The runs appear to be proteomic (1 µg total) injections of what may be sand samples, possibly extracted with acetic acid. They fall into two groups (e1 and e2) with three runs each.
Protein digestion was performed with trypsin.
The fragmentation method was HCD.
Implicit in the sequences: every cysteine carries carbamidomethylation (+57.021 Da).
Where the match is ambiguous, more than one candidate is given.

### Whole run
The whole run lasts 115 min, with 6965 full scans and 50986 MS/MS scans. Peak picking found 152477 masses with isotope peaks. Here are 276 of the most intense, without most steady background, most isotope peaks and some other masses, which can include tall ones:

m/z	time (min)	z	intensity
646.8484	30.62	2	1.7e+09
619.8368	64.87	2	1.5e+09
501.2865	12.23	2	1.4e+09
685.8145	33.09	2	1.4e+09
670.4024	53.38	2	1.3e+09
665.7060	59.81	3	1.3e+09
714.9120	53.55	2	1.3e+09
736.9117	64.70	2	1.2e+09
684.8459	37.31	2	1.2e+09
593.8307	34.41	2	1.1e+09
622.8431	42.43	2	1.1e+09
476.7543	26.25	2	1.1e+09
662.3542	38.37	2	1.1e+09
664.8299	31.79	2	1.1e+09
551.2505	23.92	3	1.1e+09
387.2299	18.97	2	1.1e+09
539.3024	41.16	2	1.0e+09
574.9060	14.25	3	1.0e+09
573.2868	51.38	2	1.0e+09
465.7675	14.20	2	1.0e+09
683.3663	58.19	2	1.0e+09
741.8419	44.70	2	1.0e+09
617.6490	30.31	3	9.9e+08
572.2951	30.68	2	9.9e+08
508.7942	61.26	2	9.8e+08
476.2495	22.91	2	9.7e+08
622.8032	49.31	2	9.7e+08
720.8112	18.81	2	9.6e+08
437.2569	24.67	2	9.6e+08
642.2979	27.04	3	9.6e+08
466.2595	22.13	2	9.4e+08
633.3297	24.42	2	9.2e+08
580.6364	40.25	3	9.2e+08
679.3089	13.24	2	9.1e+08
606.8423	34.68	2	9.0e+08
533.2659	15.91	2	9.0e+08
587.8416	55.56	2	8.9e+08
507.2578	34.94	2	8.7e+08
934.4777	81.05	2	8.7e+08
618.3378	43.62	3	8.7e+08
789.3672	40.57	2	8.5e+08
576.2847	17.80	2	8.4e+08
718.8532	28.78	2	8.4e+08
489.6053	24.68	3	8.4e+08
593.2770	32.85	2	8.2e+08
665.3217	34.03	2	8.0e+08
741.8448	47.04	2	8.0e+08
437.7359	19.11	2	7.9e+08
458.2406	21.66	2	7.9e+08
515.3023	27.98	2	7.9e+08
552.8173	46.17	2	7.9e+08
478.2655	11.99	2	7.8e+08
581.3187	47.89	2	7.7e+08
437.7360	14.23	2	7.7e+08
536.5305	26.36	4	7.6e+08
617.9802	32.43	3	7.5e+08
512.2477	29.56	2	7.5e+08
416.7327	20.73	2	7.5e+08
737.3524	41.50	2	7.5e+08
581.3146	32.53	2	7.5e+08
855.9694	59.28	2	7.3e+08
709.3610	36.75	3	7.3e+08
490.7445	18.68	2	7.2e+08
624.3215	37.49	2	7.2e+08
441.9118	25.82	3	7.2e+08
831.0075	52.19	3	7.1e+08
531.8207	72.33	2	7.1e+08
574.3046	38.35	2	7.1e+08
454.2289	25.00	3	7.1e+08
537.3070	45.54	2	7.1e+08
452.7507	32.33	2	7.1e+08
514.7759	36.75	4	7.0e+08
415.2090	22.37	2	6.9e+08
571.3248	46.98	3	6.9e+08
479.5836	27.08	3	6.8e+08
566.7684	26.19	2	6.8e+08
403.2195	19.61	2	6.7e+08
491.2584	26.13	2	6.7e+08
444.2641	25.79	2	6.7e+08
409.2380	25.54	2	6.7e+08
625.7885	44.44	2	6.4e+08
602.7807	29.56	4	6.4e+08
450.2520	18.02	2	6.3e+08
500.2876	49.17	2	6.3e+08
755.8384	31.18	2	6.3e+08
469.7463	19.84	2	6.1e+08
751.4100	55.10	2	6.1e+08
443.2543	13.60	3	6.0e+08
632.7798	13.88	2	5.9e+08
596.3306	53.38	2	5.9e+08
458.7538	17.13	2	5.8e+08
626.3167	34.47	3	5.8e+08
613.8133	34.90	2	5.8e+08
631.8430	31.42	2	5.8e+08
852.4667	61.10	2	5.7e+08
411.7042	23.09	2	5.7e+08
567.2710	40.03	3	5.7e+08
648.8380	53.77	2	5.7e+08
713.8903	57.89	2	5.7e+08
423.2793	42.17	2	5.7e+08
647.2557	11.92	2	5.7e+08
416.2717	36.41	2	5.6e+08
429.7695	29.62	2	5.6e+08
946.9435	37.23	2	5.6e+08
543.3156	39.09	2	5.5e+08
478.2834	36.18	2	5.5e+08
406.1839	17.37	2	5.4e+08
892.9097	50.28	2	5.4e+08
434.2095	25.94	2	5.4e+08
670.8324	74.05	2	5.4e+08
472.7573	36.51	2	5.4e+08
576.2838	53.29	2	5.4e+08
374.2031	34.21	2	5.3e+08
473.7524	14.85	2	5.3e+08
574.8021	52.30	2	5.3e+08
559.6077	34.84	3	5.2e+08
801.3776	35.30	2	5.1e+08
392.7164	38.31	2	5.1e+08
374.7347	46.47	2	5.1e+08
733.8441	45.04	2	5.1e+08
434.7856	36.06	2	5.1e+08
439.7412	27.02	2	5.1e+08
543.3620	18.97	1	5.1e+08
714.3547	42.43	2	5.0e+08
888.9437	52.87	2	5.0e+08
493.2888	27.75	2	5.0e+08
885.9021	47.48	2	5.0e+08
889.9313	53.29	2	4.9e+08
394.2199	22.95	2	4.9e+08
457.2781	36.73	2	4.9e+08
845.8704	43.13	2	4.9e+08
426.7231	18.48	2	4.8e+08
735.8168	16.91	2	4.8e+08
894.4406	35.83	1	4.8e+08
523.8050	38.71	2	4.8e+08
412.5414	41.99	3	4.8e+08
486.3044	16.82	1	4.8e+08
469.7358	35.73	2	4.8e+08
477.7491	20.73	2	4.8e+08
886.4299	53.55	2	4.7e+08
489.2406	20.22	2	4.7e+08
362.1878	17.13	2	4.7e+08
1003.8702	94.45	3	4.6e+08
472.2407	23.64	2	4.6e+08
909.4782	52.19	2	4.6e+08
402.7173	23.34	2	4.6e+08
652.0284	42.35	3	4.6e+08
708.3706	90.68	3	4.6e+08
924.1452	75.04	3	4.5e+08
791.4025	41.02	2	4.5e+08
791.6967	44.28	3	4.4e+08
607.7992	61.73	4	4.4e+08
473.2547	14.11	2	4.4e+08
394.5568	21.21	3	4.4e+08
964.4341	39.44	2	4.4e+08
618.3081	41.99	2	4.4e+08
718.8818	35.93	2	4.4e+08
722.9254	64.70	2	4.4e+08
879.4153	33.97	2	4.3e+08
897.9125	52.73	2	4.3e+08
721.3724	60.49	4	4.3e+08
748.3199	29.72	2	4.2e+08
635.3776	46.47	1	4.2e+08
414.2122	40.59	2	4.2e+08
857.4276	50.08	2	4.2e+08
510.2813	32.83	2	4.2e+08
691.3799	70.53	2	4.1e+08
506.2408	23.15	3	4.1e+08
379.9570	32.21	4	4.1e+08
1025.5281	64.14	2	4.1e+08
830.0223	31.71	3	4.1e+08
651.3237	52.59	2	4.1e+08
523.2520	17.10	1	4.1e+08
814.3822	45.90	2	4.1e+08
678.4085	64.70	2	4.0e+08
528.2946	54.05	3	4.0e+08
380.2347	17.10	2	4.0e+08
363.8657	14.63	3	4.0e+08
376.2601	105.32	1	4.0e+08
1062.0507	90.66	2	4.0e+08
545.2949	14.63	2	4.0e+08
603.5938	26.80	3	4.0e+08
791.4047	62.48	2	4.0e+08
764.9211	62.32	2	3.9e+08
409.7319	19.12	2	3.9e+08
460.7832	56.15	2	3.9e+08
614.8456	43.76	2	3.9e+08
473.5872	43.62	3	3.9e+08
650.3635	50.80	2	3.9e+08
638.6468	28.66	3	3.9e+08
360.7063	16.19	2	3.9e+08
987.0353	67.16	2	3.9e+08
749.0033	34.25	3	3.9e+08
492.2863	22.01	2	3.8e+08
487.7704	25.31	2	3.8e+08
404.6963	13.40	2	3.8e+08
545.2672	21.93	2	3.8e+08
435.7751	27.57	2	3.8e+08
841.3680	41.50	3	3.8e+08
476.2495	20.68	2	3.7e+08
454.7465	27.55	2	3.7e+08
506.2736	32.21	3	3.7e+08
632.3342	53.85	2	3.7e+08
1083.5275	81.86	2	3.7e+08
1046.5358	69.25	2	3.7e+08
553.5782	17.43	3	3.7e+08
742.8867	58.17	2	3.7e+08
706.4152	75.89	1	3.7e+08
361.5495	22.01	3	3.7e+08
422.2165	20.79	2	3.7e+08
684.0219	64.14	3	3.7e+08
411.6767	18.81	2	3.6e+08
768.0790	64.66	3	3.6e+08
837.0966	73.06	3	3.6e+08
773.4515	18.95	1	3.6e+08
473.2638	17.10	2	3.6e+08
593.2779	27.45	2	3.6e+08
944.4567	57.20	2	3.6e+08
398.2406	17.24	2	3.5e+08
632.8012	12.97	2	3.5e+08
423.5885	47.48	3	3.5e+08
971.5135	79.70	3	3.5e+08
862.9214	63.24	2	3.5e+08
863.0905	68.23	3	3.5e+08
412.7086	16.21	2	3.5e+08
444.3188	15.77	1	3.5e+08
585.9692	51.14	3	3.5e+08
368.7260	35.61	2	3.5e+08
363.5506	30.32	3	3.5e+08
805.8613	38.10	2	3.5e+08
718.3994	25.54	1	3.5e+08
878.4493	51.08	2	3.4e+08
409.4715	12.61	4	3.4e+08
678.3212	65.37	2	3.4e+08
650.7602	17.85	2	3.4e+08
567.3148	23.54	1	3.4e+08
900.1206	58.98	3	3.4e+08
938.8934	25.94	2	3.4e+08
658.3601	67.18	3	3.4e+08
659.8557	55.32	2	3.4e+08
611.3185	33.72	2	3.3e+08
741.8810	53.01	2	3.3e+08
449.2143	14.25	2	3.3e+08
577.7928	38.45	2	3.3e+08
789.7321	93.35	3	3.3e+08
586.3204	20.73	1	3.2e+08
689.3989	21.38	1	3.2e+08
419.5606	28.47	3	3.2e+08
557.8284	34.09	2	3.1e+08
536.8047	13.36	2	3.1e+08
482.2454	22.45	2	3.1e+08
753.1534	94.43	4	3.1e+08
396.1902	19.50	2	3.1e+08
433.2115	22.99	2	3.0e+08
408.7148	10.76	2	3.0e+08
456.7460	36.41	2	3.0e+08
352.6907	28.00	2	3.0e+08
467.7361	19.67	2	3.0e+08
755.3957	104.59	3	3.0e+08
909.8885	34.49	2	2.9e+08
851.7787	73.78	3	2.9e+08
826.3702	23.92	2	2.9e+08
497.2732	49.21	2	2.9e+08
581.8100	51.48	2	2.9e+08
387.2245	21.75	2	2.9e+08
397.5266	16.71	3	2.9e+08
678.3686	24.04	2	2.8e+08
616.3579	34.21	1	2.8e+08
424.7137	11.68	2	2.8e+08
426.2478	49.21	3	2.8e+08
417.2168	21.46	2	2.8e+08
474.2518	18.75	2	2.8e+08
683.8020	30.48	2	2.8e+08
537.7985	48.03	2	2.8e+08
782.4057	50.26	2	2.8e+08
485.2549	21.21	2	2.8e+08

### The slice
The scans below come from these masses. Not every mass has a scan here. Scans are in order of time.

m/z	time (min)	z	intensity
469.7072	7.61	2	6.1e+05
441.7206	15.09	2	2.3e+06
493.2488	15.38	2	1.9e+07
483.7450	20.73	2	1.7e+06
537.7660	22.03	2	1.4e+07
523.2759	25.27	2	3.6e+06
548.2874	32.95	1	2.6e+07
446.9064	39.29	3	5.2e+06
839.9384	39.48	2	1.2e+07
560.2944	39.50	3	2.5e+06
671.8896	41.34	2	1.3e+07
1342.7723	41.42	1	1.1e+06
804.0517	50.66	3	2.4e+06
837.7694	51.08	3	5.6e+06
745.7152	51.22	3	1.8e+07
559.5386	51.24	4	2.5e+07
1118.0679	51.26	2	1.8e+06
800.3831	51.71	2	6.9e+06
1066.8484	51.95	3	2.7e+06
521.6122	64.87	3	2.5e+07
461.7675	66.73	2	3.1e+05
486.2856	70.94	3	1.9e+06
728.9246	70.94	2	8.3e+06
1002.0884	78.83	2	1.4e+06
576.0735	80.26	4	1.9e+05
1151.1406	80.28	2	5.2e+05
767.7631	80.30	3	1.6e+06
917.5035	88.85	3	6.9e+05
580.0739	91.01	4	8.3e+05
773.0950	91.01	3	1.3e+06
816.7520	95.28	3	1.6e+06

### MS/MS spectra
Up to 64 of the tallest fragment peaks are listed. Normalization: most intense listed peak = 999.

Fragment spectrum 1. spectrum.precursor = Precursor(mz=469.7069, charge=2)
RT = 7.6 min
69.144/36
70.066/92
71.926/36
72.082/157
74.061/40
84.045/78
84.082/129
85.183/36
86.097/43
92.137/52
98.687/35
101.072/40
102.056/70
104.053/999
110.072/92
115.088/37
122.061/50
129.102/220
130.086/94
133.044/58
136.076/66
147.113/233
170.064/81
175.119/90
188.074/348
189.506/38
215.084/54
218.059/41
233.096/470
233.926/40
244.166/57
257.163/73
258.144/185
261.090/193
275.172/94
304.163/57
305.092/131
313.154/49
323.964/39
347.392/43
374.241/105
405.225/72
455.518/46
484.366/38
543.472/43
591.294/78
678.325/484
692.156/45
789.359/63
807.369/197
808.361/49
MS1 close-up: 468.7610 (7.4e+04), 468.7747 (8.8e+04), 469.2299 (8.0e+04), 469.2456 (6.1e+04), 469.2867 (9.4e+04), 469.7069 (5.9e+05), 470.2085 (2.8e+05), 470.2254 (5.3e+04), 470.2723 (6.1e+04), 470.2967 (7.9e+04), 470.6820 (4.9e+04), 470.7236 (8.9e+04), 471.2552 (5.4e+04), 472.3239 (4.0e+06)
First choice: MESGCVQK
Est. probability: 0.99
Alternative assignments: n/a
Identified fragments:
72.082 → immonium V
84.045 → immonium E-H2O
84.082 → immonium K-NH3
101.072 → immonium Q
102.056 → immonium E
104.053 → immonium M
129.102 → y1-H2O
130.086 → y1-NH3
133.044 → immonium C(cam)
147.113 → y1
218.059 → int. GC
233.096 → a2
257.163 → y2-H2O
258.144 → y2-NH3
261.090 → b2
275.172 → y2
305.092 → int. SGC
374.241 → y3
591.294 → y5
678.325 → y6
789.359 → y7-H2O
807.369 → y7

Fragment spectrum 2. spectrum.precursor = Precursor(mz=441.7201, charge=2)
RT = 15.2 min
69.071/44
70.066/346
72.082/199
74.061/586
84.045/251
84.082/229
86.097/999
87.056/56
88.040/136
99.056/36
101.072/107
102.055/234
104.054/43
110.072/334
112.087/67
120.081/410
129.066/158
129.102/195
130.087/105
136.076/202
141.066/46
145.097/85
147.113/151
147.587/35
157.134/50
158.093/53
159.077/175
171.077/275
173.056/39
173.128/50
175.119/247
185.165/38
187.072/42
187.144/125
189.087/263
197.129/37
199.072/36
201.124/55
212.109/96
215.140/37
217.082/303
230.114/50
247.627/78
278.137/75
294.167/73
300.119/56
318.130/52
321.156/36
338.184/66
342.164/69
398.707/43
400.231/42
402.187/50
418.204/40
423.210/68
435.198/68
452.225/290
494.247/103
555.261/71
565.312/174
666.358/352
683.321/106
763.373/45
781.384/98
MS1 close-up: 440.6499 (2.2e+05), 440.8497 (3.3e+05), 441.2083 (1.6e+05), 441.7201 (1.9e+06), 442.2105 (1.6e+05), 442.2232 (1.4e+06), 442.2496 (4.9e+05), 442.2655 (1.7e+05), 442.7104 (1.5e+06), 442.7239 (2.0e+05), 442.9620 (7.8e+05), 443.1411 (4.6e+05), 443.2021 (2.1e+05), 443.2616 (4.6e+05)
First choice: TDTINYR
Est. probability: 0.99
Alternative assignments: n/a
Identified fragments:
74.061 → a1
86.097 → immonium L/I
87.056 → immonium N
88.040 → immonium D
112.087 → immonium R-NH3
136.076 → immonium Y
158.093 → y1-NH3
175.119 → y1
187.144 → int. TI-CO
189.087 → a2
197.129 → int. TI-H2O
199.072 → b2-H2O
215.140 → int. TI
217.082 → b2
300.119 → b3-H2O
318.130 → b3
321.156 → y2-NH3
338.184 → y2
435.198 → y3-NH3
452.225 → y3
565.312 → y4
666.358 → y5
763.373 → y6-H2O
781.384 → y6
Probable second peptide in the scan: RHEAFESDLGAHQDR, 4+, precursor 442.71. Ions: b2 294.167, y3 418.204, b3 423.210, b4 494.247, y4 555.261, y6 683.321

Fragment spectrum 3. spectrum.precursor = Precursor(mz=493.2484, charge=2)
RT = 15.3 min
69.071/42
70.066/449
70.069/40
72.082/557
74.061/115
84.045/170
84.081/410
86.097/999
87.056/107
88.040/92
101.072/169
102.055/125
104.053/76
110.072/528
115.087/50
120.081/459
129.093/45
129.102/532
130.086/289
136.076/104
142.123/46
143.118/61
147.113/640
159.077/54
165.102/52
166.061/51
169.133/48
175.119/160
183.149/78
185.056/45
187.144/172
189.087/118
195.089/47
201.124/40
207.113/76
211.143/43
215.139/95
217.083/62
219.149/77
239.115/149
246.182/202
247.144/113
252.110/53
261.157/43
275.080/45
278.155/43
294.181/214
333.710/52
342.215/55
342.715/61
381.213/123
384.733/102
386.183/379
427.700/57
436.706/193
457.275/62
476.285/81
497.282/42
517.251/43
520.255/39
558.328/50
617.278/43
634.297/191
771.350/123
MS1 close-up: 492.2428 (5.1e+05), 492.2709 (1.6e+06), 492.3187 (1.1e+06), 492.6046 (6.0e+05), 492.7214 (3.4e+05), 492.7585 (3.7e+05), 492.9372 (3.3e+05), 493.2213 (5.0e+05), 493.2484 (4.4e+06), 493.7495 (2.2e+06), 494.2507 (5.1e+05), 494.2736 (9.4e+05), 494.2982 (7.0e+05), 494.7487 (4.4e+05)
First choice: ITHNCNVK
Est. probability: 0.99
Alternative assignments: n/a
Identified fragments:
72.082 → immonium V
74.061 → immonium T
84.081 → immonium K-NH3
86.097 → immonium L/I
87.056 → immonium N
110.072 → immonium H
129.102 → y1-H2O
130.086 → y1-NH3
147.113 → y1
187.144 → a2
215.139 → b2
239.115 → int. TH
246.182 → y2
252.110 → int. HN
275.080 → int. NC
342.215 → y3-H2O
386.183 → y6 2+
427.700 → y7-H2O 2+
436.706 → y7 2+
520.255 → y4
617.278 → y5-NH3
634.297 → y5

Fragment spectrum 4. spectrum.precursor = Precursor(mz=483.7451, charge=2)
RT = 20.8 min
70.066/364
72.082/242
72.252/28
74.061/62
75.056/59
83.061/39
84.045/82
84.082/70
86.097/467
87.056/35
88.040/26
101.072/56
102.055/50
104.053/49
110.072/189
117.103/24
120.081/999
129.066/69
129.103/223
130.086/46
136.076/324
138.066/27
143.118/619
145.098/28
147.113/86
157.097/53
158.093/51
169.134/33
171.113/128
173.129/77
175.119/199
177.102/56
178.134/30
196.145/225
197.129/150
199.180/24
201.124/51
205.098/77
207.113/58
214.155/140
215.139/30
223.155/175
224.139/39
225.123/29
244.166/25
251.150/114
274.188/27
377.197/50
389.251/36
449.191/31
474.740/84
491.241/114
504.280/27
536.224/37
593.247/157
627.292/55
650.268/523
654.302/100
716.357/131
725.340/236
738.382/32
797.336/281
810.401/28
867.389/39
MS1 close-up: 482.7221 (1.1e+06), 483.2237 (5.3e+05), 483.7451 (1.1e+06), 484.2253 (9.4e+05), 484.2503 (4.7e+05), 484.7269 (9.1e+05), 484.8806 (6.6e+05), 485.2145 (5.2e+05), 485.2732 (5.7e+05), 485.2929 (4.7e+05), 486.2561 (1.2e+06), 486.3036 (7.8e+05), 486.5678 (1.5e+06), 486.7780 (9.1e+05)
First choice: QIAYNAMR
Est. probability: 0.99
Alternative assignments: n/a
Identified fragments:
84.045 → immonium Q-NH3
86.097 → immonium L/I
87.056 → immonium N
101.072 → a1
104.053 → immonium M
136.076 → immonium Y
158.093 → y1-NH3
175.119 → y1
214.155 → a2
224.139 → b2-H2O
225.123 → b2-NH3
377.197 → y3
474.740 → precursor-H2O 2+
491.241 → y4
654.302 → y5
725.340 → y6
Probable second peptide in the scan: GIFGGSNCR, 2+, precursor 484.22. Ions: b2 171.113, y3 449.191, y4 536.224, y5 593.247, y6 650.268, y7 797.336

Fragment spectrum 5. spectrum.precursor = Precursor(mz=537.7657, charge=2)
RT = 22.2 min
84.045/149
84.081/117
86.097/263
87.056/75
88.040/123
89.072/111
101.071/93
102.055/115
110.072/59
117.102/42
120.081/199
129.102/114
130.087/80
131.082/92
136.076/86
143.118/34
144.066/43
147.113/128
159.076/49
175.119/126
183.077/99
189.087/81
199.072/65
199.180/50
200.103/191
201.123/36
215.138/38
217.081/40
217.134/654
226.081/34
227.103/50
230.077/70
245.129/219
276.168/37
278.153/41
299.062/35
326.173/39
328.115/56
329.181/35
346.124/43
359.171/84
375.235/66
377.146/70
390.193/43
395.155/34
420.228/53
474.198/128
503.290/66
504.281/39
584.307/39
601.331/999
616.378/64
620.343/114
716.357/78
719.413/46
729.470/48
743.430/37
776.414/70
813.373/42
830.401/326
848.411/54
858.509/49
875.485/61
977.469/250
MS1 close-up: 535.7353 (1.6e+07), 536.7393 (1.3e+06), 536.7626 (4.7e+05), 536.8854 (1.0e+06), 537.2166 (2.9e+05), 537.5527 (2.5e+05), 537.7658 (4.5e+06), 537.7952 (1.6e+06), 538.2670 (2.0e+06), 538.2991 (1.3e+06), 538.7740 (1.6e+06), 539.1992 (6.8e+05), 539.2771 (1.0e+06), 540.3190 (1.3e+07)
First choice: PFNDPEVTR
Est. probability: 0.99
Alternative assignments: n/a
Identified fragments:
84.045 → immonium E-H2O
87.056 → immonium N
88.040 → immonium D
102.055 → immonium E
120.081 → immonium F
175.119 → y1
201.123 → int. VT
217.134 → a2
227.103 → int. PE
230.077 → int. ND
245.129 → b2
276.168 → y2
326.173 → int. PEV
359.171 → b3
375.235 → y3
377.146 → int. FND
474.198 → b4
504.281 → y4
584.307 → y5-NH3
601.331 → y5
716.357 → y6
813.373 → y7-NH3
830.401 → y7
977.469 → y8

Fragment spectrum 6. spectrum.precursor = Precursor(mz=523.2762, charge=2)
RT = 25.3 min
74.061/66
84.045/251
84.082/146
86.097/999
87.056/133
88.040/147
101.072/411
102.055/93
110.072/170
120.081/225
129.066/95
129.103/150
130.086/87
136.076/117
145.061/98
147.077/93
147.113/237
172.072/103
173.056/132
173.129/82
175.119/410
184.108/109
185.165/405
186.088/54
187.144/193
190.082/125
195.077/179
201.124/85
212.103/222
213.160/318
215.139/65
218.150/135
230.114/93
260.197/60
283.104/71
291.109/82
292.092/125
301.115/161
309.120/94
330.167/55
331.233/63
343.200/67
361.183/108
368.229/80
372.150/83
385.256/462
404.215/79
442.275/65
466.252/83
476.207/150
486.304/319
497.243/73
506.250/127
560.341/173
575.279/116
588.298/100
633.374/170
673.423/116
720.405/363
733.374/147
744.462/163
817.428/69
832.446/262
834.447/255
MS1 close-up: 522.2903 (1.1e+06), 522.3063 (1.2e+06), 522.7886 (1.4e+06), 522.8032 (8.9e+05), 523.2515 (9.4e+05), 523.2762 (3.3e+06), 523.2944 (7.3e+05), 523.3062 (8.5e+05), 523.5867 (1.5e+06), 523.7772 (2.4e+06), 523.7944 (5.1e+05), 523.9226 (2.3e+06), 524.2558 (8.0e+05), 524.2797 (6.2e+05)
First choice: NPNSFTPIR
Est. probability: 0.99
Alternative assignments: n/a
Identified fragments:
74.061 → immonium T
86.097 → immonium L/I
87.056 → a1
120.081 → immonium F
175.119 → y1
184.108 → a2
195.077 → b2-NH3
212.103 → b2
309.120 → b3-NH3
368.229 → y3-NH3
385.256 → y3
466.252 → y8 2+
486.304 → y4
633.374 → y5
720.405 → y6
817.428 → y7-NH3
834.447 → y7

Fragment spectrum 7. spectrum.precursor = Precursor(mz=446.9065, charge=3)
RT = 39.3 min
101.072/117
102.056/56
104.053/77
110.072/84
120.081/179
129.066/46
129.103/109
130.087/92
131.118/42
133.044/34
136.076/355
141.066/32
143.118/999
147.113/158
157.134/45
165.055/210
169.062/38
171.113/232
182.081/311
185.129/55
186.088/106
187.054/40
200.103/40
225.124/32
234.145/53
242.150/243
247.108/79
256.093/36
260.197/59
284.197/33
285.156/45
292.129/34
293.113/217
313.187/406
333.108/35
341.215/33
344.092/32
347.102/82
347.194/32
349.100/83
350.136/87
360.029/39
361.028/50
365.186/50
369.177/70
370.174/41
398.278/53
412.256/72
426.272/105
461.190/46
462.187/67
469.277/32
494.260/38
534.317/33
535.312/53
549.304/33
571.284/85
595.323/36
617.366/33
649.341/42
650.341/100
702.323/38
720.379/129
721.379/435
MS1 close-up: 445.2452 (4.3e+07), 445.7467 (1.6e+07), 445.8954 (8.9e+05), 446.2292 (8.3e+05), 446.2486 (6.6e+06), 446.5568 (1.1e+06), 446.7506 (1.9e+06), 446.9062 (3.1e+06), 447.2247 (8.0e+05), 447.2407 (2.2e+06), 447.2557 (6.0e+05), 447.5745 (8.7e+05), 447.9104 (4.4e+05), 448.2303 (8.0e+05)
First choice: unidentified

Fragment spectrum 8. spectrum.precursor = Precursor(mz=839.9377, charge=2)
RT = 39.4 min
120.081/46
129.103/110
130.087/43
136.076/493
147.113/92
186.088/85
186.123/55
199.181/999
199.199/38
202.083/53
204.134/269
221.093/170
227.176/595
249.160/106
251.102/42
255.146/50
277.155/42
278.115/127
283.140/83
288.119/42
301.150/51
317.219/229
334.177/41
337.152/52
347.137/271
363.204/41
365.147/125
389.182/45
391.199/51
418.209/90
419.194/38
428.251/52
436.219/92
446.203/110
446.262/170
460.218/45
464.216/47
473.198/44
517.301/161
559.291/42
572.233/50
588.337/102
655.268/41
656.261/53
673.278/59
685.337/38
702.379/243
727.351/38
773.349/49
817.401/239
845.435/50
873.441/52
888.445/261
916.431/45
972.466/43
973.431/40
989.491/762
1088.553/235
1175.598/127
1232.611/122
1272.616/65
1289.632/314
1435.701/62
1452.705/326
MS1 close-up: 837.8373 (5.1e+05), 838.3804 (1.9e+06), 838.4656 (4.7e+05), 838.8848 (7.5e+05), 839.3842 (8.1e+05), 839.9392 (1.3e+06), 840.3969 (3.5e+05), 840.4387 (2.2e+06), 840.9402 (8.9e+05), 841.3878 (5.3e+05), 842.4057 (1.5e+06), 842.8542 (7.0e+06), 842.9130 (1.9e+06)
First choice: IIYGGSVTADNAAELGK
Est. probability: 0.99
Alternative assignments: n/a
Identified fragments:
129.103 → y1-H2O
130.087 → y1-NH3
136.076 → immonium Y
147.113 → y1
186.088 → int. NA
186.123 → y2-H2O
199.181 → a2
202.083 → int. GGS
204.134 → y2
221.093 → int. YG
227.176 → b2
249.160 → int. IY-CO
277.155 → int. IY
278.115 → int. YGG
288.119 → int. TAD
301.150 → int. GGSV
317.219 → y3
334.177 → int. IYG
365.147 → int. YGGS
391.199 → int. IYGG
428.251 → y4-H2O
446.262 → y4
517.301 → y5
588.337 → y6
702.379 → y7
817.401 → y8
888.445 → y9
972.466 → y10-NH3
989.491 → y10
1088.553 → y11
1175.598 → y12
1232.611 → y13
1272.616 → y14-NH3
1289.632 → y14
1452.705 → y15

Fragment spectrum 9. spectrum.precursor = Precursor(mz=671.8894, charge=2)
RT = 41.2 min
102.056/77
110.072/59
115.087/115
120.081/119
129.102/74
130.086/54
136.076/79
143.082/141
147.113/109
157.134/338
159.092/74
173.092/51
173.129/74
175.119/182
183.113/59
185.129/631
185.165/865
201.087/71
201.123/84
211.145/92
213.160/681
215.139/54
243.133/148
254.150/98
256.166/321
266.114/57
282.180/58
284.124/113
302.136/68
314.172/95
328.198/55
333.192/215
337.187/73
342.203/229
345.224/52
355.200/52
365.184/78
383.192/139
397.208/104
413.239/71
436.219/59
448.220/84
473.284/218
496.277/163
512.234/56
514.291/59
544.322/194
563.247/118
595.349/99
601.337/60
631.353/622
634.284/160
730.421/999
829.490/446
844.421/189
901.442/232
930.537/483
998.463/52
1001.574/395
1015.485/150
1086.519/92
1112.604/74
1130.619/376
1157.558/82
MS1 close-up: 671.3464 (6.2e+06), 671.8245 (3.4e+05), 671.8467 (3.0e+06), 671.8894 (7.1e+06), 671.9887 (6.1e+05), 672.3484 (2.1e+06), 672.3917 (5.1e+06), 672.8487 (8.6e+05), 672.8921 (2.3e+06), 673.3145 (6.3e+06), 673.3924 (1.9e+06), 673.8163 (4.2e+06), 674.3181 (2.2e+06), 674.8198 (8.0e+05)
First choice: VLEATVVSAGAGLR
Est. probability: 0.99
Alternative assignments: n/a
Identified fragments:
102.056 → immonium E
173.092 → int. AT
173.129 → int. TV-CO
175.119 → y1
183.113 → int. TV-H2O
185.165 → a2
201.087 → int. EA
201.123 → int. TV
213.160 → b2
215.139 → int. LE-CO
243.133 → int. LE
284.124 → int. EAT-H2O
302.136 → int. EAT
314.172 → int. LEA
328.198 → y3-NH3
342.203 → b3
345.224 → y3
413.239 → b4
473.284 → y5
496.277 → b5-H2O
514.291 → b5
544.322 → y6
595.349 → b6-H2O
631.353 → y7
730.421 → y8
829.490 → y9
930.537 → y10
1001.574 → y11
1112.604 → y12-H2O
1130.619 → y12

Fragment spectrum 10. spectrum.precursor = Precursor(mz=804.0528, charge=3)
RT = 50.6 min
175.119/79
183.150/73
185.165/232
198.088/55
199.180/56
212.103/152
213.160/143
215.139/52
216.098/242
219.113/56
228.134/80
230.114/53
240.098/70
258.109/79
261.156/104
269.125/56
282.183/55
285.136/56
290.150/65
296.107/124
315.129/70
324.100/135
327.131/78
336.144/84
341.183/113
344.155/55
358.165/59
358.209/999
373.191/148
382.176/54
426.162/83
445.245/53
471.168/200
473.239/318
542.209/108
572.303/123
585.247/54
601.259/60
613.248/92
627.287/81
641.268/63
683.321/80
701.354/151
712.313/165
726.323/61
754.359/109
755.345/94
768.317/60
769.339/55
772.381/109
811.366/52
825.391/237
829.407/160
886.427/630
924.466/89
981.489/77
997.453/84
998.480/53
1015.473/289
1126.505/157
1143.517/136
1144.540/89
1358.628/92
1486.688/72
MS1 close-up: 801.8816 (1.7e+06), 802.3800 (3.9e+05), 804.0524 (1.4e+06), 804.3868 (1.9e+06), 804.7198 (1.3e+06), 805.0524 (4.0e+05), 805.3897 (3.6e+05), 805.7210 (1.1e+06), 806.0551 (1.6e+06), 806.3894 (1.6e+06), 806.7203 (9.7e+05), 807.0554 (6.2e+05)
First choice: VICYFAAVGASQQEGGAEVDPNK
Est. probability: 0.99
Alternative assignments: n/a
Identified fragments:
185.165 → a2
198.088 → int. SQ-H2O
212.103 → int. PN
213.160 → b2
216.098 → int. SQ
219.113 → int. FA
228.134 → int. AVG
230.114 → int. QE-CO
240.098 → int. QE-H2O
258.109 → int. QE
261.156 → y2
290.150 → int. FAA
296.107 → int. CY-CO
315.129 → int. QEG
324.100 → int. CY
327.131 → int. DPN
341.183 → y3-NH3
344.155 → int. SQQ
358.209 → y3
373.191 → b3
382.176 → int. YFA
471.168 → int. CYF
473.239 → y4
542.209 → int. CYFA
572.303 → y5
627.287 → y12-H2O 2+
683.321 → b5
701.354 → y6
754.359 → b6
772.381 → y7
825.391 → b7
829.407 → y8
886.427 → y9
924.466 → b8
981.489 → b9
997.453 → y10-H2O
1015.473 → y10
1126.505 → y11-NH3
1143.517 → y11
1358.628 → y13
1486.688 → y15

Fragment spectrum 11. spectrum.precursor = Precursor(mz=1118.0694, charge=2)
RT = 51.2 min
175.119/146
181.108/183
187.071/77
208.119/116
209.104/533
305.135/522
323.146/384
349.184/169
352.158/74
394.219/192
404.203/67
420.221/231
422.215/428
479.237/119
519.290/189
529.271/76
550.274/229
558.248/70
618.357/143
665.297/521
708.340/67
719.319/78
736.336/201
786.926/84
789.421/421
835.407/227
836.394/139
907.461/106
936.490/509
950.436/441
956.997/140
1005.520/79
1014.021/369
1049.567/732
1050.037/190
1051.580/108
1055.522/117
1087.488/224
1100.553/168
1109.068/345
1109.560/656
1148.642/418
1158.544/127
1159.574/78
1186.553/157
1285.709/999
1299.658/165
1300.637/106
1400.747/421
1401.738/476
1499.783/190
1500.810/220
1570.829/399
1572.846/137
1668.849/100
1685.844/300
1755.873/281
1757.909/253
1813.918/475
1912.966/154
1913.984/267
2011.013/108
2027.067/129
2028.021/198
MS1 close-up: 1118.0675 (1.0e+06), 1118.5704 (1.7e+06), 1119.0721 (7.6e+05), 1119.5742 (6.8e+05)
First choice: HANVGADAVDHVIFGNVVASSR
Est. probability: 0.99
Alternative assignments: n/a
Identified fragments:
175.119 → y1
181.108 → a2
187.071 → int. AD
209.104 → b2
305.135 → b3-H2O
323.146 → b3
349.184 → y3
394.219 → a4
404.203 → b4-H2O
420.221 → y4
422.215 → b4
479.237 → b5
519.290 → y5
550.274 → b6
618.357 → y6
665.297 → b7
708.340 → a8
719.319 → b8-NH3
736.336 → b8
789.421 → y8
835.407 → b9
907.461 → y18 2+
936.490 → y9
950.436 → b10
956.997 → y19 2+
1005.520 → y20-NH3 2+
1014.021 → y20 2+
1049.567 → y10
1087.488 → b11
1109.068 → precursor-H2O 2+
1109.560 → precursor-NH3 2+
1148.642 → y11
1186.553 → b12
1285.709 → y12
1299.658 → b13
1400.747 → y13
1401.738 → y13 isotope
1499.783 → y14
1570.829 → y15
1668.849 → y16-NH3
1685.844 → y16
1813.918 → y18
1912.966 → y19
1913.984 → y19 isotope

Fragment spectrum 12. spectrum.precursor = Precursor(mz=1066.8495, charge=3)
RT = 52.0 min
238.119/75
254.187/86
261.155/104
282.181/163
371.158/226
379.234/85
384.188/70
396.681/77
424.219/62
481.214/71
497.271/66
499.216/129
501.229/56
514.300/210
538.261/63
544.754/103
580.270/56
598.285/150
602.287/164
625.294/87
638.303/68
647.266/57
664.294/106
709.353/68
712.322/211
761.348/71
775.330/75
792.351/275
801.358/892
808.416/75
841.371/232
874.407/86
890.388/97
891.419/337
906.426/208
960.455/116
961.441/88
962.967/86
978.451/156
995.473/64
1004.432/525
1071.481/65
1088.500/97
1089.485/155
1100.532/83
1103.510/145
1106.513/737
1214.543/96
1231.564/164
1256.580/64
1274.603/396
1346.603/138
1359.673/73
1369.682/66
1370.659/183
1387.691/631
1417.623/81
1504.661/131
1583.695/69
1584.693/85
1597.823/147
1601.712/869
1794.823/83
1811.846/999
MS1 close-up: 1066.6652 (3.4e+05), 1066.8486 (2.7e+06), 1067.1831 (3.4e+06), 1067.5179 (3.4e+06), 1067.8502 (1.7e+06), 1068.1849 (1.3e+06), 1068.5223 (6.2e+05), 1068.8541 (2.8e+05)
First choice: KEENYQVSQPAIPLPSADQVYESSNYNK
Est. probability: 0.99
Alternative assignments: n/a
Identified fragments:
261.155 → y2
282.181 → int. PAI
371.158 → int. PSAD
379.234 → int. PAIP
384.188 → int. SQPA
396.681 → b6 2+
424.219 → y3
481.214 → b8-NH3 2+
499.216 → int. PSADQ
501.229 → b4
538.261 → y4
544.754 → b9-H2O 2+
598.285 → int. PSADQV
602.287 → b10 2+
625.294 → y5
647.266 → b5-NH3
664.294 → b5
712.322 → y6
775.330 → b6-NH3
792.351 → b6
801.358 → y14 2+
841.371 → y7
891.419 → b7
906.426 → y16 2+
960.455 → b8-H2O
962.967 → y17 2+
978.451 → b8
1004.432 → y8
1088.500 → b9-H2O
1089.485 → b9-NH3
1103.510 → y9
1106.513 → b9
1214.543 → y10-NH3
1231.564 → y10
1256.580 → b11-H2O
1274.603 → b11
1346.603 → y11
1369.682 → b12-H2O
1370.659 → b12-NH3
1387.691 → b12
1417.623 → y12
1504.661 → y13
1583.695 → y14-H2O
1584.693 → y14-NH3
1597.823 → b14
1601.712 → y14
1794.823 → y16-NH3
1811.846 → y16

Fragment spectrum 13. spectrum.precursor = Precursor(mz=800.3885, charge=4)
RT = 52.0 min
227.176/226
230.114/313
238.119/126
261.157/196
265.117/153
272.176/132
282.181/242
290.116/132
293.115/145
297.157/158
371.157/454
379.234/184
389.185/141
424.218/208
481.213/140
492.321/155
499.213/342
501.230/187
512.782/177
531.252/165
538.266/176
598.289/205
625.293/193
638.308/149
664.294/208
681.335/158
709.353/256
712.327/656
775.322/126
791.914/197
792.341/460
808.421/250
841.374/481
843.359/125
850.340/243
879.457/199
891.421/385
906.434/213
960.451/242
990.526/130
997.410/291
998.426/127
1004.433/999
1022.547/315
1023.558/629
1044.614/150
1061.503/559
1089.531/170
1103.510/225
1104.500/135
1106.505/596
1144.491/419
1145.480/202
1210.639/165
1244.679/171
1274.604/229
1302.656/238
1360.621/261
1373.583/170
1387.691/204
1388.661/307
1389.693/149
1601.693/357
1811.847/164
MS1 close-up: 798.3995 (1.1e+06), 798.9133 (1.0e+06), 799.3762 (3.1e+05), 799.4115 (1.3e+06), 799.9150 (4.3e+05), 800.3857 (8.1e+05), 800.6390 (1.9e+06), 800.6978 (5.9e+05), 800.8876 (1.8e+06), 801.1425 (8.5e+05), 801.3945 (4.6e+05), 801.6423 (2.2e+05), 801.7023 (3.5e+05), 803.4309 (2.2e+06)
The same neutral mass as scan 12, in a different charge state and at about the same time. Recurring here: scan 12's y5, y6, y7, y8, y9, y14, y16 and y16 2+.
First choice: KEENYQVSQPAIPLPSADQVYESSNYNK
Est. probability: 0.99
Alternative assignments: n/a
Identified fragments:
261.157 → y2
265.117 → int. YE-CO
282.181 → int. PAI
293.115 → int. YE
297.157 → int. QPA
371.157 → int. PSAD
379.234 → int. PAIP
424.218 → y3
481.213 → b8-NH3 2+
492.321 → int. PAIPL
499.213 → int. PSADQ
501.230 → b4
538.266 → y4
625.293 → y5
664.294 → b5
712.327 → y6
775.322 → b6-NH3
792.341 → b6
841.374 → y7
891.421 → b7
906.434 → y16 2+
960.451 → b8-H2O
1004.433 → y8
1089.531 → b20-NH3 2+
1103.510 → y9
1106.505 → b9
1274.604 → b11
1387.691 → b12
1601.693 → y14
1811.847 → y16

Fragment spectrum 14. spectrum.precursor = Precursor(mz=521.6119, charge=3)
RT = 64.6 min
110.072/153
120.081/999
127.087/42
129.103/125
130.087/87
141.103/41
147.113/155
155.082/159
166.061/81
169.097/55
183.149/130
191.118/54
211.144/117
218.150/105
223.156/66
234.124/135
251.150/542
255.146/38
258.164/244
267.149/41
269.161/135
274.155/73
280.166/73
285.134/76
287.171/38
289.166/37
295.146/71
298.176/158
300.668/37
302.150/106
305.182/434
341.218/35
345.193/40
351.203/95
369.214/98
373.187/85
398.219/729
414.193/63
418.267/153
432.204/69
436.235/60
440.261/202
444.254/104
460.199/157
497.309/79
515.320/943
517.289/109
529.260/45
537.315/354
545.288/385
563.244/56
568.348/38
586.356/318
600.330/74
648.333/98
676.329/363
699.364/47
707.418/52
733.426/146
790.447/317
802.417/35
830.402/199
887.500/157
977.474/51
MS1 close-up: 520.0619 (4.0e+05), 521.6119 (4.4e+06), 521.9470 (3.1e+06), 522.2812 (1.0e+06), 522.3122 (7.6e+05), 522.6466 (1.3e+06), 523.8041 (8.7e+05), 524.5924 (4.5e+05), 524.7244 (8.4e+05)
First choice: LHFFMPGFAPLSAK
Est. probability: 0.99
Alternative assignments: n/a
Identified fragments:
110.072 → immonium H
120.081 → immonium F
127.087 → int. PG-CO
129.103 → y1-H2O
130.087 → y1-NH3
141.103 → int. AP-CO
147.113 → y1
155.082 → int. PG
169.097 → int. AP
183.149 → int. PL-CO
211.144 → int. PL
218.150 → y2
223.156 → a2
251.150 → b2
258.164 → y5 2+
267.149 → int. FF-CO
280.166 → int. PLS-H2O
285.134 → int. HF
287.171 → y3-H2O
295.146 → int. FF
298.176 → int. PLS
302.150 → int. PGF
305.182 → y3
369.214 → int. APLS
373.187 → int. PGFA
398.219 → b3
418.267 → y4
432.204 → int. HFF
444.254 → y9 2+
497.309 → y5-H2O
515.320 → y5
517.289 → a4
545.288 → b4
563.244 → int. HFFM
568.348 → y6-H2O
586.356 → y6
648.333 → y12-NH3 2+
676.329 → b5
733.426 → y7
790.447 → y8
830.402 → b7
887.500 → y9
977.474 → b8

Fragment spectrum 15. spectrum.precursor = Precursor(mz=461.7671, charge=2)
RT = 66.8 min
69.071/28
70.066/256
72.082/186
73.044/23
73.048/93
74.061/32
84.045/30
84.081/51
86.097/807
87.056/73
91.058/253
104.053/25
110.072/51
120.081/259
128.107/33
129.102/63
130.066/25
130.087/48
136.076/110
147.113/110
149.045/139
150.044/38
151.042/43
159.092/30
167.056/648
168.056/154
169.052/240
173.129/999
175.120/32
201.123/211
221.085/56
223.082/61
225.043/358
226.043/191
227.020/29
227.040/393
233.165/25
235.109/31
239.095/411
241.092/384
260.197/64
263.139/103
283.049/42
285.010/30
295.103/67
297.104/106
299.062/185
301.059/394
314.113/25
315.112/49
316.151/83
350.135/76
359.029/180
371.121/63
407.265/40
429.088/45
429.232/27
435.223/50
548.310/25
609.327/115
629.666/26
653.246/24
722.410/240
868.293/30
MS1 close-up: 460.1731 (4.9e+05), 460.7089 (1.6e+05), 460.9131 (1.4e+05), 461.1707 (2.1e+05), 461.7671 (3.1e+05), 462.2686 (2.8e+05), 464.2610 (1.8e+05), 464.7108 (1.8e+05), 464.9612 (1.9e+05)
First choice: SILSDFLK
Est. probability: 0.95
Alternative assignments: n/a
Identified fragments:
84.081 → immonium K-NH3
86.097 → immonium L/I
120.081 → immonium F
129.102 → y1-H2O
130.087 → y1-NH3
147.113 → y1
173.129 → a2
201.123 → b2
260.197 → y2
316.151 → int. LSD
350.135 → int. SDF
407.265 → y3
429.232 → int. ILSD
609.327 → y5
722.410 → y6

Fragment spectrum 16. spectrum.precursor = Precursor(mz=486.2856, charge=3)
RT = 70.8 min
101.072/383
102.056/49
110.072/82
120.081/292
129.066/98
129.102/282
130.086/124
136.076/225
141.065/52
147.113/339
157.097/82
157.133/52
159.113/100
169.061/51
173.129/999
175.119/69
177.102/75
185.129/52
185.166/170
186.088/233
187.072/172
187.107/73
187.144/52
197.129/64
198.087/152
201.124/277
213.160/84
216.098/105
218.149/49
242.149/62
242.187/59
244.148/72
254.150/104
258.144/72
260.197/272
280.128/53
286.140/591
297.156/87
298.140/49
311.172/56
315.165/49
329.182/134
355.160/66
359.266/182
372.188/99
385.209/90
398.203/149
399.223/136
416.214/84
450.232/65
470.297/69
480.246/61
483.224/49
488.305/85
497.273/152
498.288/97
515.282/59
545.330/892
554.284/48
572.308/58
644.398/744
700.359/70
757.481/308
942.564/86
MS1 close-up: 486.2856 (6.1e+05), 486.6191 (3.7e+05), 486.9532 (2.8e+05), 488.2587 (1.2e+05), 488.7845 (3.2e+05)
First choice: SLQSVGQIVGEVLK
Est. probability: 0.99
Alternative assignments: n/a
Identified fragments:
101.072 → immonium Q
102.056 → immonium E
129.102 → y1-H2O
130.086 → y1-NH3
147.113 → y1
157.097 → int. VG
159.113 → int. SV-CO
169.061 → int. GE-H2O
173.129 → a2
185.166 → int. IV-CO
186.088 → int. GQ
187.072 → int. GE
187.107 → int. SV
198.087 → int. QS-H2O
201.124 → b2
213.160 → int. IV
216.098 → int. QS
242.149 → int. LQ
242.187 → y2-H2O
260.197 → y2
286.140 → int. VGE
297.156 → int. QSV-H2O
311.172 → b3-H2O
315.165 → int. QSV
329.182 → b3
359.266 → y3
372.188 → int. QSVG
385.209 → int. VGEV
398.203 → b4-H2O
399.223 → int. IVGE
416.214 → b4
470.297 → y4-H2O
488.305 → y4
497.273 → b5-H2O
515.282 → b5
545.330 → y5
572.308 → b6
644.398 → y6
700.359 → b7
757.481 → y7
942.564 → y9

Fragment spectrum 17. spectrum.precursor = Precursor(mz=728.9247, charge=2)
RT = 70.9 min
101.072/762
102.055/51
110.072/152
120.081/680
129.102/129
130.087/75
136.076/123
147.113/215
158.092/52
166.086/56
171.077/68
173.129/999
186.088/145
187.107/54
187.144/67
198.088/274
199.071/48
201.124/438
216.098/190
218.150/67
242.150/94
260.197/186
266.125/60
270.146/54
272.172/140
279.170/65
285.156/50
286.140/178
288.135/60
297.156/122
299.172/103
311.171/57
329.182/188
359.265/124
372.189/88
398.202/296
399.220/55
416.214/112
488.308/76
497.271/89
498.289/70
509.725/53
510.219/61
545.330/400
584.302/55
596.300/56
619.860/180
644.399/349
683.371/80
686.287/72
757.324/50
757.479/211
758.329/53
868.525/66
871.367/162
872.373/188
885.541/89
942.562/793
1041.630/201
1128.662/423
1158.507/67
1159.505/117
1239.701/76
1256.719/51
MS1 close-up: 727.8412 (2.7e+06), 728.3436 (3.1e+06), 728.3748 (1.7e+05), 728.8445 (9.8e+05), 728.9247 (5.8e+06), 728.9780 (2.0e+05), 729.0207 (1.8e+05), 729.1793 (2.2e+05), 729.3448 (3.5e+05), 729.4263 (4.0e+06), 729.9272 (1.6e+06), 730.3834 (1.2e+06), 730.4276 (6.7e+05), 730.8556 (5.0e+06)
The same neutral mass as scan 16, in a different charge state and at about the same time. Recurring here: that scan's y1, y2, y3, y4, y5, y6, y7 and y9.
First choice: SLQSVGQIVGEVLK
Est. probability: 0.99
Alternative assignments: n/a
Identified fragments:
101.072 → immonium Q
102.055 → immonium E
129.102 → y1-H2O
130.087 → y1-NH3
147.113 → y1
158.092 → int. GQ-CO
173.129 → a2
186.088 → int. GQ
187.107 → int. SV
198.088 → int. QS-H2O
201.124 → b2
216.098 → int. QS
242.150 → int. LQ
260.197 → y2
285.156 → int. VGQ
286.140 → int. VGE
299.172 → int. GQI
311.171 → b3-H2O
329.182 → b3
359.265 → y3
372.189 → int. QSVG
398.202 → b4-H2O
416.214 → b4
488.308 → y4
497.271 → b5-H2O
545.330 → y5
619.860 → y12-H2O 2+
644.399 → y6
757.479 → y7
885.541 → y8
942.562 → y9
1041.630 → y10
1128.662 → y11
1239.701 → y12-NH3
1256.719 → y12

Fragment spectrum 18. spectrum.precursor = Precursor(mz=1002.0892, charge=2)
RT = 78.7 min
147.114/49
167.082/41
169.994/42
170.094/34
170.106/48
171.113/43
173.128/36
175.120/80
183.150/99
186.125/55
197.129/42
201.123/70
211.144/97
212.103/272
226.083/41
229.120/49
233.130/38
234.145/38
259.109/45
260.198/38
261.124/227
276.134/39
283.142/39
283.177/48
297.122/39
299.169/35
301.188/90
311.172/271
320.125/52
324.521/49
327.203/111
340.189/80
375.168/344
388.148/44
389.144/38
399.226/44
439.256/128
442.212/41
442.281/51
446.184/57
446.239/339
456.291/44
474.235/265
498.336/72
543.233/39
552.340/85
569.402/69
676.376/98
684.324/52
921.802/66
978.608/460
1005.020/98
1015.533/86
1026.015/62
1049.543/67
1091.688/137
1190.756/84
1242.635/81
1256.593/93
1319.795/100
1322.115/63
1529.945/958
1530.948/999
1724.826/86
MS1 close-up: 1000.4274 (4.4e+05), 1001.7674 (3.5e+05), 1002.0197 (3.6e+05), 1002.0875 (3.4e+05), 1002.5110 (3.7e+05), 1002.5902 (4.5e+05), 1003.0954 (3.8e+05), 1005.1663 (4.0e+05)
First choice: YPNVPIEVLPLAAQPLLR
Est. probability: 0.99
Alternative assignments: n/a
Identified fragments:
175.120 → y1
233.130 → a2
261.124 → b2
311.172 → int. PNV
340.189 → int. PIE
375.168 → b3
439.256 → int. VPIE
446.239 → a4
474.235 → b4
498.336 → y4
552.340 → int. PIEVL
978.608 → y9
1091.688 → y10
1190.756 → y11
1319.795 → y12
1529.945 → y14
1530.948 → y14 isotope

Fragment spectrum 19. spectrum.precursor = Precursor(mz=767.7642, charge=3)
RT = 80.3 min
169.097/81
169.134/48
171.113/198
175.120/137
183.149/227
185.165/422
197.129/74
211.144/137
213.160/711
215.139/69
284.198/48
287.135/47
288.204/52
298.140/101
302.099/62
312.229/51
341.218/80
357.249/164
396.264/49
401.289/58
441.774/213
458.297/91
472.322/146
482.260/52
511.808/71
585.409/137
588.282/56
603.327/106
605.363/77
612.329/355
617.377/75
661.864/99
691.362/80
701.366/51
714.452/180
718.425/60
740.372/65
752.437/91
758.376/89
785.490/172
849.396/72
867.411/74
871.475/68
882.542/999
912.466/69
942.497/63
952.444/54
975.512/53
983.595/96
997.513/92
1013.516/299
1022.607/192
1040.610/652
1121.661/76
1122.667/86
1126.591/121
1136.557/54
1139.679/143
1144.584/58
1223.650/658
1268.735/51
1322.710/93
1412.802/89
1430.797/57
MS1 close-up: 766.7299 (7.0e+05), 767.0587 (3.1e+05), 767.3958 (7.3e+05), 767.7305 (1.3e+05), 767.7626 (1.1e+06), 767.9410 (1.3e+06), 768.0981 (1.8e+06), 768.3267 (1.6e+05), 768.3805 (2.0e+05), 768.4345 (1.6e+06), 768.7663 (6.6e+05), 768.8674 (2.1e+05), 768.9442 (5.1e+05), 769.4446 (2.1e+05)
First choice: AVLGMTAGGIGSFVGTPAEIALIR
Est. probability: 0.99
Alternative assignments: n/a
Identified fragments:
169.097 → int. PA
171.113 → b2
175.120 → y1
185.165 → int. VL-CO
213.160 → int. VL
284.198 → b3
287.135 → int. TAGG
288.204 → y2
298.140 → int. PAE
341.218 → b4
401.289 → y3
441.774 → y8 2+
472.322 → y4
482.260 → int. PAEIA
511.808 → y10-H2O 2+
585.409 → y5
701.366 → b8
714.452 → y6
740.372 → b9-H2O
785.490 → y7
871.475 → b10
882.542 → y8
983.595 → y9
997.513 → b12-H2O
1022.607 → y10-H2O
1040.610 → y10
1121.661 → y11-H2O
1122.667 → y11-NH3
1139.679 → y11
1144.584 → b13-H2O
1268.735 → y12-H2O
1412.802 → y14-H2O
1430.797 → y14

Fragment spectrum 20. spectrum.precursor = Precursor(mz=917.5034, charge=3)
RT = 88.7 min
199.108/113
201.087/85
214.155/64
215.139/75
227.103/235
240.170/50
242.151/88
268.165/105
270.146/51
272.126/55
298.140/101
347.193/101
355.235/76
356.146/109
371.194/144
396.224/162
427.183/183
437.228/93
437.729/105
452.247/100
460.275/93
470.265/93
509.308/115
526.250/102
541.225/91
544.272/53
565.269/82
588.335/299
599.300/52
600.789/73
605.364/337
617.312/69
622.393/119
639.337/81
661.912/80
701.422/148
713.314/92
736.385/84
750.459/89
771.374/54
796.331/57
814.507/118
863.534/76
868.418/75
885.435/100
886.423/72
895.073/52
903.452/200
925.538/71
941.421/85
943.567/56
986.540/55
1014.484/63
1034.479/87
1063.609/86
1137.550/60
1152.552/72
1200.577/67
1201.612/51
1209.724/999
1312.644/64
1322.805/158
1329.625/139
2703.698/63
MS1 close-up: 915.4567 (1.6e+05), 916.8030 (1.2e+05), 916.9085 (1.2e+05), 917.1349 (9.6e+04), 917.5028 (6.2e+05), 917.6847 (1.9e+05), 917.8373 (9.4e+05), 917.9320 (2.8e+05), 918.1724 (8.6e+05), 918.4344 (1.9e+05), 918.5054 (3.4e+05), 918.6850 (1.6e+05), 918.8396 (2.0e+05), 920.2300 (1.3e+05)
First choice: VSTTVETANPEAEVLPGLQLLGAIAEK
Est. probability: 0.90
Alternative assignments: n/a
Identified fragments:
199.108 → int. PE-CO
201.087 → int. EA
214.155 → int. LQ-CO
227.103 → int. PE
242.151 → int. LQ
268.165 → int. LPG
270.146 → b3-H2O
298.140 → int. PEA
347.193 → y3
355.235 → int. LQL
371.194 → b4-H2O
396.224 → int. PGLQ
427.183 → int. PEAE
460.275 → y4
470.265 → b5-H2O
509.308 → int. PGLQL
526.250 → int. PEAEV
588.335 → y6
599.300 → b6-H2O
605.364 → y12 2+
617.312 → b6
622.393 → int. PGLQLL
639.337 → int. PEAEVL
661.912 → y13 2+
701.422 → y7
814.507 → y8
885.435 → b9-H2O
886.423 → b9-NH3
903.452 → b9
925.538 → y9-NH3
1200.577 → b12
1209.724 → y12
1322.805 → y13
1329.625 → b13

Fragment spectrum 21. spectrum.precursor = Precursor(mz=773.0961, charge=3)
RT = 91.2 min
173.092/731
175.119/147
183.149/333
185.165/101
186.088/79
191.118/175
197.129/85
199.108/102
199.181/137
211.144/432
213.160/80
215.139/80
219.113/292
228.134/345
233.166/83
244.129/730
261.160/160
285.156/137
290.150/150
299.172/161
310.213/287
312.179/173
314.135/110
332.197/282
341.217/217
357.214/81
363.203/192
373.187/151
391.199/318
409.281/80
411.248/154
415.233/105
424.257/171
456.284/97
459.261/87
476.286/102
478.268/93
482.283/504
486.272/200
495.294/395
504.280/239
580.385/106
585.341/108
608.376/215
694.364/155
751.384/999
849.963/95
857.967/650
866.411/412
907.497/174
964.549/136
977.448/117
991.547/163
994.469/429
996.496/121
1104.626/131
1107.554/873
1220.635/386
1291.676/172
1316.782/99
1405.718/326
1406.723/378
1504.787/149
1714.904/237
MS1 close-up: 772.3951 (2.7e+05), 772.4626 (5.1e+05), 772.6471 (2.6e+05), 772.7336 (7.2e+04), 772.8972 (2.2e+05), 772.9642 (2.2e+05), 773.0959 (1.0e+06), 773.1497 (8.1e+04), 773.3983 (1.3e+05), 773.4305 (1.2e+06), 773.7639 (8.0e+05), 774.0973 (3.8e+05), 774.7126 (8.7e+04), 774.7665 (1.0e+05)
First choice: TAAFLVPLVNAILQDGPDAVHR
Est. probability: 0.99
Alternative assignments: n/a
Identified fragments:
173.092 → b2
175.119 → y1
183.149 → int. PL-CO
185.165 → int. LV-CO
186.088 → int. NA
191.118 → int. AF-CO
197.129 → int. VP
211.144 → int. PL
213.160 → int. LV
219.113 → int. AF
233.166 → int. FL-CO
244.129 → b3
261.160 → int. FL
285.156 → int. VNA
290.150 → y5-H2O 2+
299.172 → int. NAI
310.213 → int. LVP
312.179 → y2
332.197 → int. AFL
363.203 → a4
373.187 → b4-H2O
391.199 → b4
409.281 → int. VPLV
411.248 → y3
424.257 → int. PLVN
476.286 → a5
482.283 → y4
486.272 → b5-H2O
495.294 → int. PLVNA
504.280 → b5
585.341 → b6-H2O
608.376 → int. PLVNAI
694.364 → y6
751.384 → y7
857.967 → y16 2+
866.411 → y8
907.497 → y17 2+
977.448 → y9-NH3
994.469 → y9
1107.554 → y10
1220.635 → y11
1291.676 → y12
1405.718 → y13
1406.723 → y13 isotope
1504.787 → y14

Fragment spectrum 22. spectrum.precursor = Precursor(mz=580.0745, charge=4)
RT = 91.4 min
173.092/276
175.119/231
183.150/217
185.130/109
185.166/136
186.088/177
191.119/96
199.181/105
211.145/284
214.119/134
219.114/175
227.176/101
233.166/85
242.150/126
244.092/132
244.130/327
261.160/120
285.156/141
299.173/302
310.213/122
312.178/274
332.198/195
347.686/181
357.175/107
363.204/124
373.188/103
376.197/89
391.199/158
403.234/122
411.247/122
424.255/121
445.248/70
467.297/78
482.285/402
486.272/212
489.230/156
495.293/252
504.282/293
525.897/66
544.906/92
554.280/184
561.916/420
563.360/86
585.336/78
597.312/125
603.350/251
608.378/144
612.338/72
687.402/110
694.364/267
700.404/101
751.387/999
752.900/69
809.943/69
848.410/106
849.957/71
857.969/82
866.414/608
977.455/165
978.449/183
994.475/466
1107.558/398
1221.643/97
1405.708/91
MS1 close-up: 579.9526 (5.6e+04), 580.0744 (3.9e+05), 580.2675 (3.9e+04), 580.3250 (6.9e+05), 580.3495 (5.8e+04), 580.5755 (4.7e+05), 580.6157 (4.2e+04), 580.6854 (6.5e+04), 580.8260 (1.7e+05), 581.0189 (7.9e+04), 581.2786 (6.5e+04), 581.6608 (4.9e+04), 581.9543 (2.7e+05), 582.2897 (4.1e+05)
The same neutral mass as scan 21, at another charge and at about the same time. Shared peaks include that scan's y3, y4, y6, y7, y8, y9, y10 and y16 2+.
First choice: TAAFLVPLVNAILQDGPDAVHR
Est. probability: 0.99
Alternative assignments: n/a
Identified fragments:
173.092 → b2
175.119 → y1
183.150 → int. PL-CO
185.130 → int. AI
186.088 → int. NA
191.119 → int. AF-CO
199.181 → int. IL-CO
211.145 → int. PL
214.119 → int. VN
219.114 → int. AF
227.176 → int. IL
233.166 → int. FL-CO
242.150 → int. LQ
244.092 → int. QD
244.130 → b3
261.160 → int. FL
285.156 → int. VNA
299.173 → int. NAI
310.213 → int. LVP
312.178 → y2
332.198 → int. AFL
347.686 → y6 2+
357.175 → int. LQD
363.204 → a4
373.188 → b4-H2O
376.197 → y7 2+
391.199 → b4
403.234 → int. AAFL
411.247 → y3
424.255 → int. PLVN
482.285 → y4
486.272 → b5-H2O
489.230 → y9-NH3 2+
495.293 → int. PLVNA
504.282 → b5
554.280 → y10 2+
585.336 → b6-H2O
597.312 → y5
603.350 → b6
608.378 → int. PLVNAI
694.364 → y6
700.404 → b7
751.387 → y7
752.900 → y14 2+
848.410 → y8-H2O
857.969 → y16 2+
866.414 → y8
994.475 → y9
1107.558 → y10

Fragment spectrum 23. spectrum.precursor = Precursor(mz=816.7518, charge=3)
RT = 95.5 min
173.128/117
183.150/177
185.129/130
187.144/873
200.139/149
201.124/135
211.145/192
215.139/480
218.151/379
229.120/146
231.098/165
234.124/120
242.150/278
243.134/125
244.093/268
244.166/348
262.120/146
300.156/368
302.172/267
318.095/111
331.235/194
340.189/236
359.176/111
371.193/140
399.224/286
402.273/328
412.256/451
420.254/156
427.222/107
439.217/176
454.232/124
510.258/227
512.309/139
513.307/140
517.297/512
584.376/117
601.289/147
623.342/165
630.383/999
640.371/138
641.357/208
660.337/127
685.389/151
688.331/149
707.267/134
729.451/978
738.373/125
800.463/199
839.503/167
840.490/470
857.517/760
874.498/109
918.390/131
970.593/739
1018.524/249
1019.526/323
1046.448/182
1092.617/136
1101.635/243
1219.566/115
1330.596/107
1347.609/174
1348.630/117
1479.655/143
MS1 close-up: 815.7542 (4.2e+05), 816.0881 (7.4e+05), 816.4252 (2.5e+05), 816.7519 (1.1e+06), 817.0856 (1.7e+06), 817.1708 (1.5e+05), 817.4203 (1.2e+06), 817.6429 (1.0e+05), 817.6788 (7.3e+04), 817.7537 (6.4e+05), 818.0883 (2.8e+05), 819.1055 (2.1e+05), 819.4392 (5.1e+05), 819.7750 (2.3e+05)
First choice: TLSPLENFSDDQMLQVLDALAK
Est. probability: 0.99
Alternative assignments: n/a
Identified fragments:
183.150 → int. PL-CO
185.129 → int. AL
187.144 → a2
200.139 → y2-H2O
201.124 → y2-NH3
211.145 → int. PL
215.139 → b2
218.151 → y2
229.120 → int. LD
234.124 → int. NF-CO
242.150 → int. LQ
243.134 → int. LE
244.093 → int. EN
262.120 → int. NF
300.156 → int. LDA
302.172 → b3
318.095 → int. SDD
331.235 → y3
340.189 → int. PLE
371.193 → int. DALA
399.224 → b4
402.273 → y4
420.254 → y8-H2O 2+
427.222 → int. SPLE
454.232 → int. PLEN
512.309 → b5
517.297 → y5
623.342 → b6-H2O
630.383 → y6
641.357 → b6
688.331 → int. PLENFS
729.451 → y7
738.373 → b7-NH3
839.503 → y8-H2O
840.490 → y8-NH3
857.517 → y8
970.593 → y9
1101.635 → y10
1330.596 → b12-NH3
1347.609 → b12

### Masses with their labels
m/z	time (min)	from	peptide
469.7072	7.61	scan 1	MESGCVQK
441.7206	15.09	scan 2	TDTINYR
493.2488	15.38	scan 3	ITHNCNVK
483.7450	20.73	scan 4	QIAYNAMR
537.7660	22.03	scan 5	PFNDPEVTR
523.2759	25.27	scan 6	NPNSFTPIR
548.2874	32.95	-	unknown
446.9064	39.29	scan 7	unknown
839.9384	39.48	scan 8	IIYGGSVTADNAAELGK
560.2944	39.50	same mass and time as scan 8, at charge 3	IIYGGSVTADNAAELGK
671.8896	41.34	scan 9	VLEATVVSAGAGLR
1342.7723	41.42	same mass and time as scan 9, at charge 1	VLEATVVSAGAGLR
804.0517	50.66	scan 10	VICYFAAVGASQQEGGAEVDPNK
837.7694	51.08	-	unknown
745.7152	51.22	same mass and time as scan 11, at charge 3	HANVGADAVDHVIFGNVVASSR
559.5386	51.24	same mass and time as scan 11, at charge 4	HANVGADAVDHVIFGNVVASSR
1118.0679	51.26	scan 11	HANVGADAVDHVIFGNVVASSR
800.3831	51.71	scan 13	KEENYQVSQPAIPLPSADQVYESSNYNK
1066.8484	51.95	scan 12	KEENYQVSQPAIPLPSADQVYESSNYNK
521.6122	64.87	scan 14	LHFFMPGFAPLSAK
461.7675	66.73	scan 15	SILSDFLK
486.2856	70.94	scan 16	SLQSVGQIVGEVLK
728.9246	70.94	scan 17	SLQSVGQIVGEVLK
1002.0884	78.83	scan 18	YPNVPIEVLPLAAQPLLR
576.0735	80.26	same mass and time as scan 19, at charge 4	AVLGMTAGGIGSFVGTPAEIALIR
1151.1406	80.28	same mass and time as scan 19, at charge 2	AVLGMTAGGIGSFVGTPAEIALIR
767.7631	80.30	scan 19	AVLGMTAGGIGSFVGTPAEIALIR
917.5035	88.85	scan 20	VSTTVETANPEAEVLPGLQLLGAIAEK
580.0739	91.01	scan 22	TAAFLVPLVNAILQDGPDAVHR
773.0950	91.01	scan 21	TAAFLVPLVNAILQDGPDAVHR
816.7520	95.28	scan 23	TLSPLENFSDDQMLQVLDALAK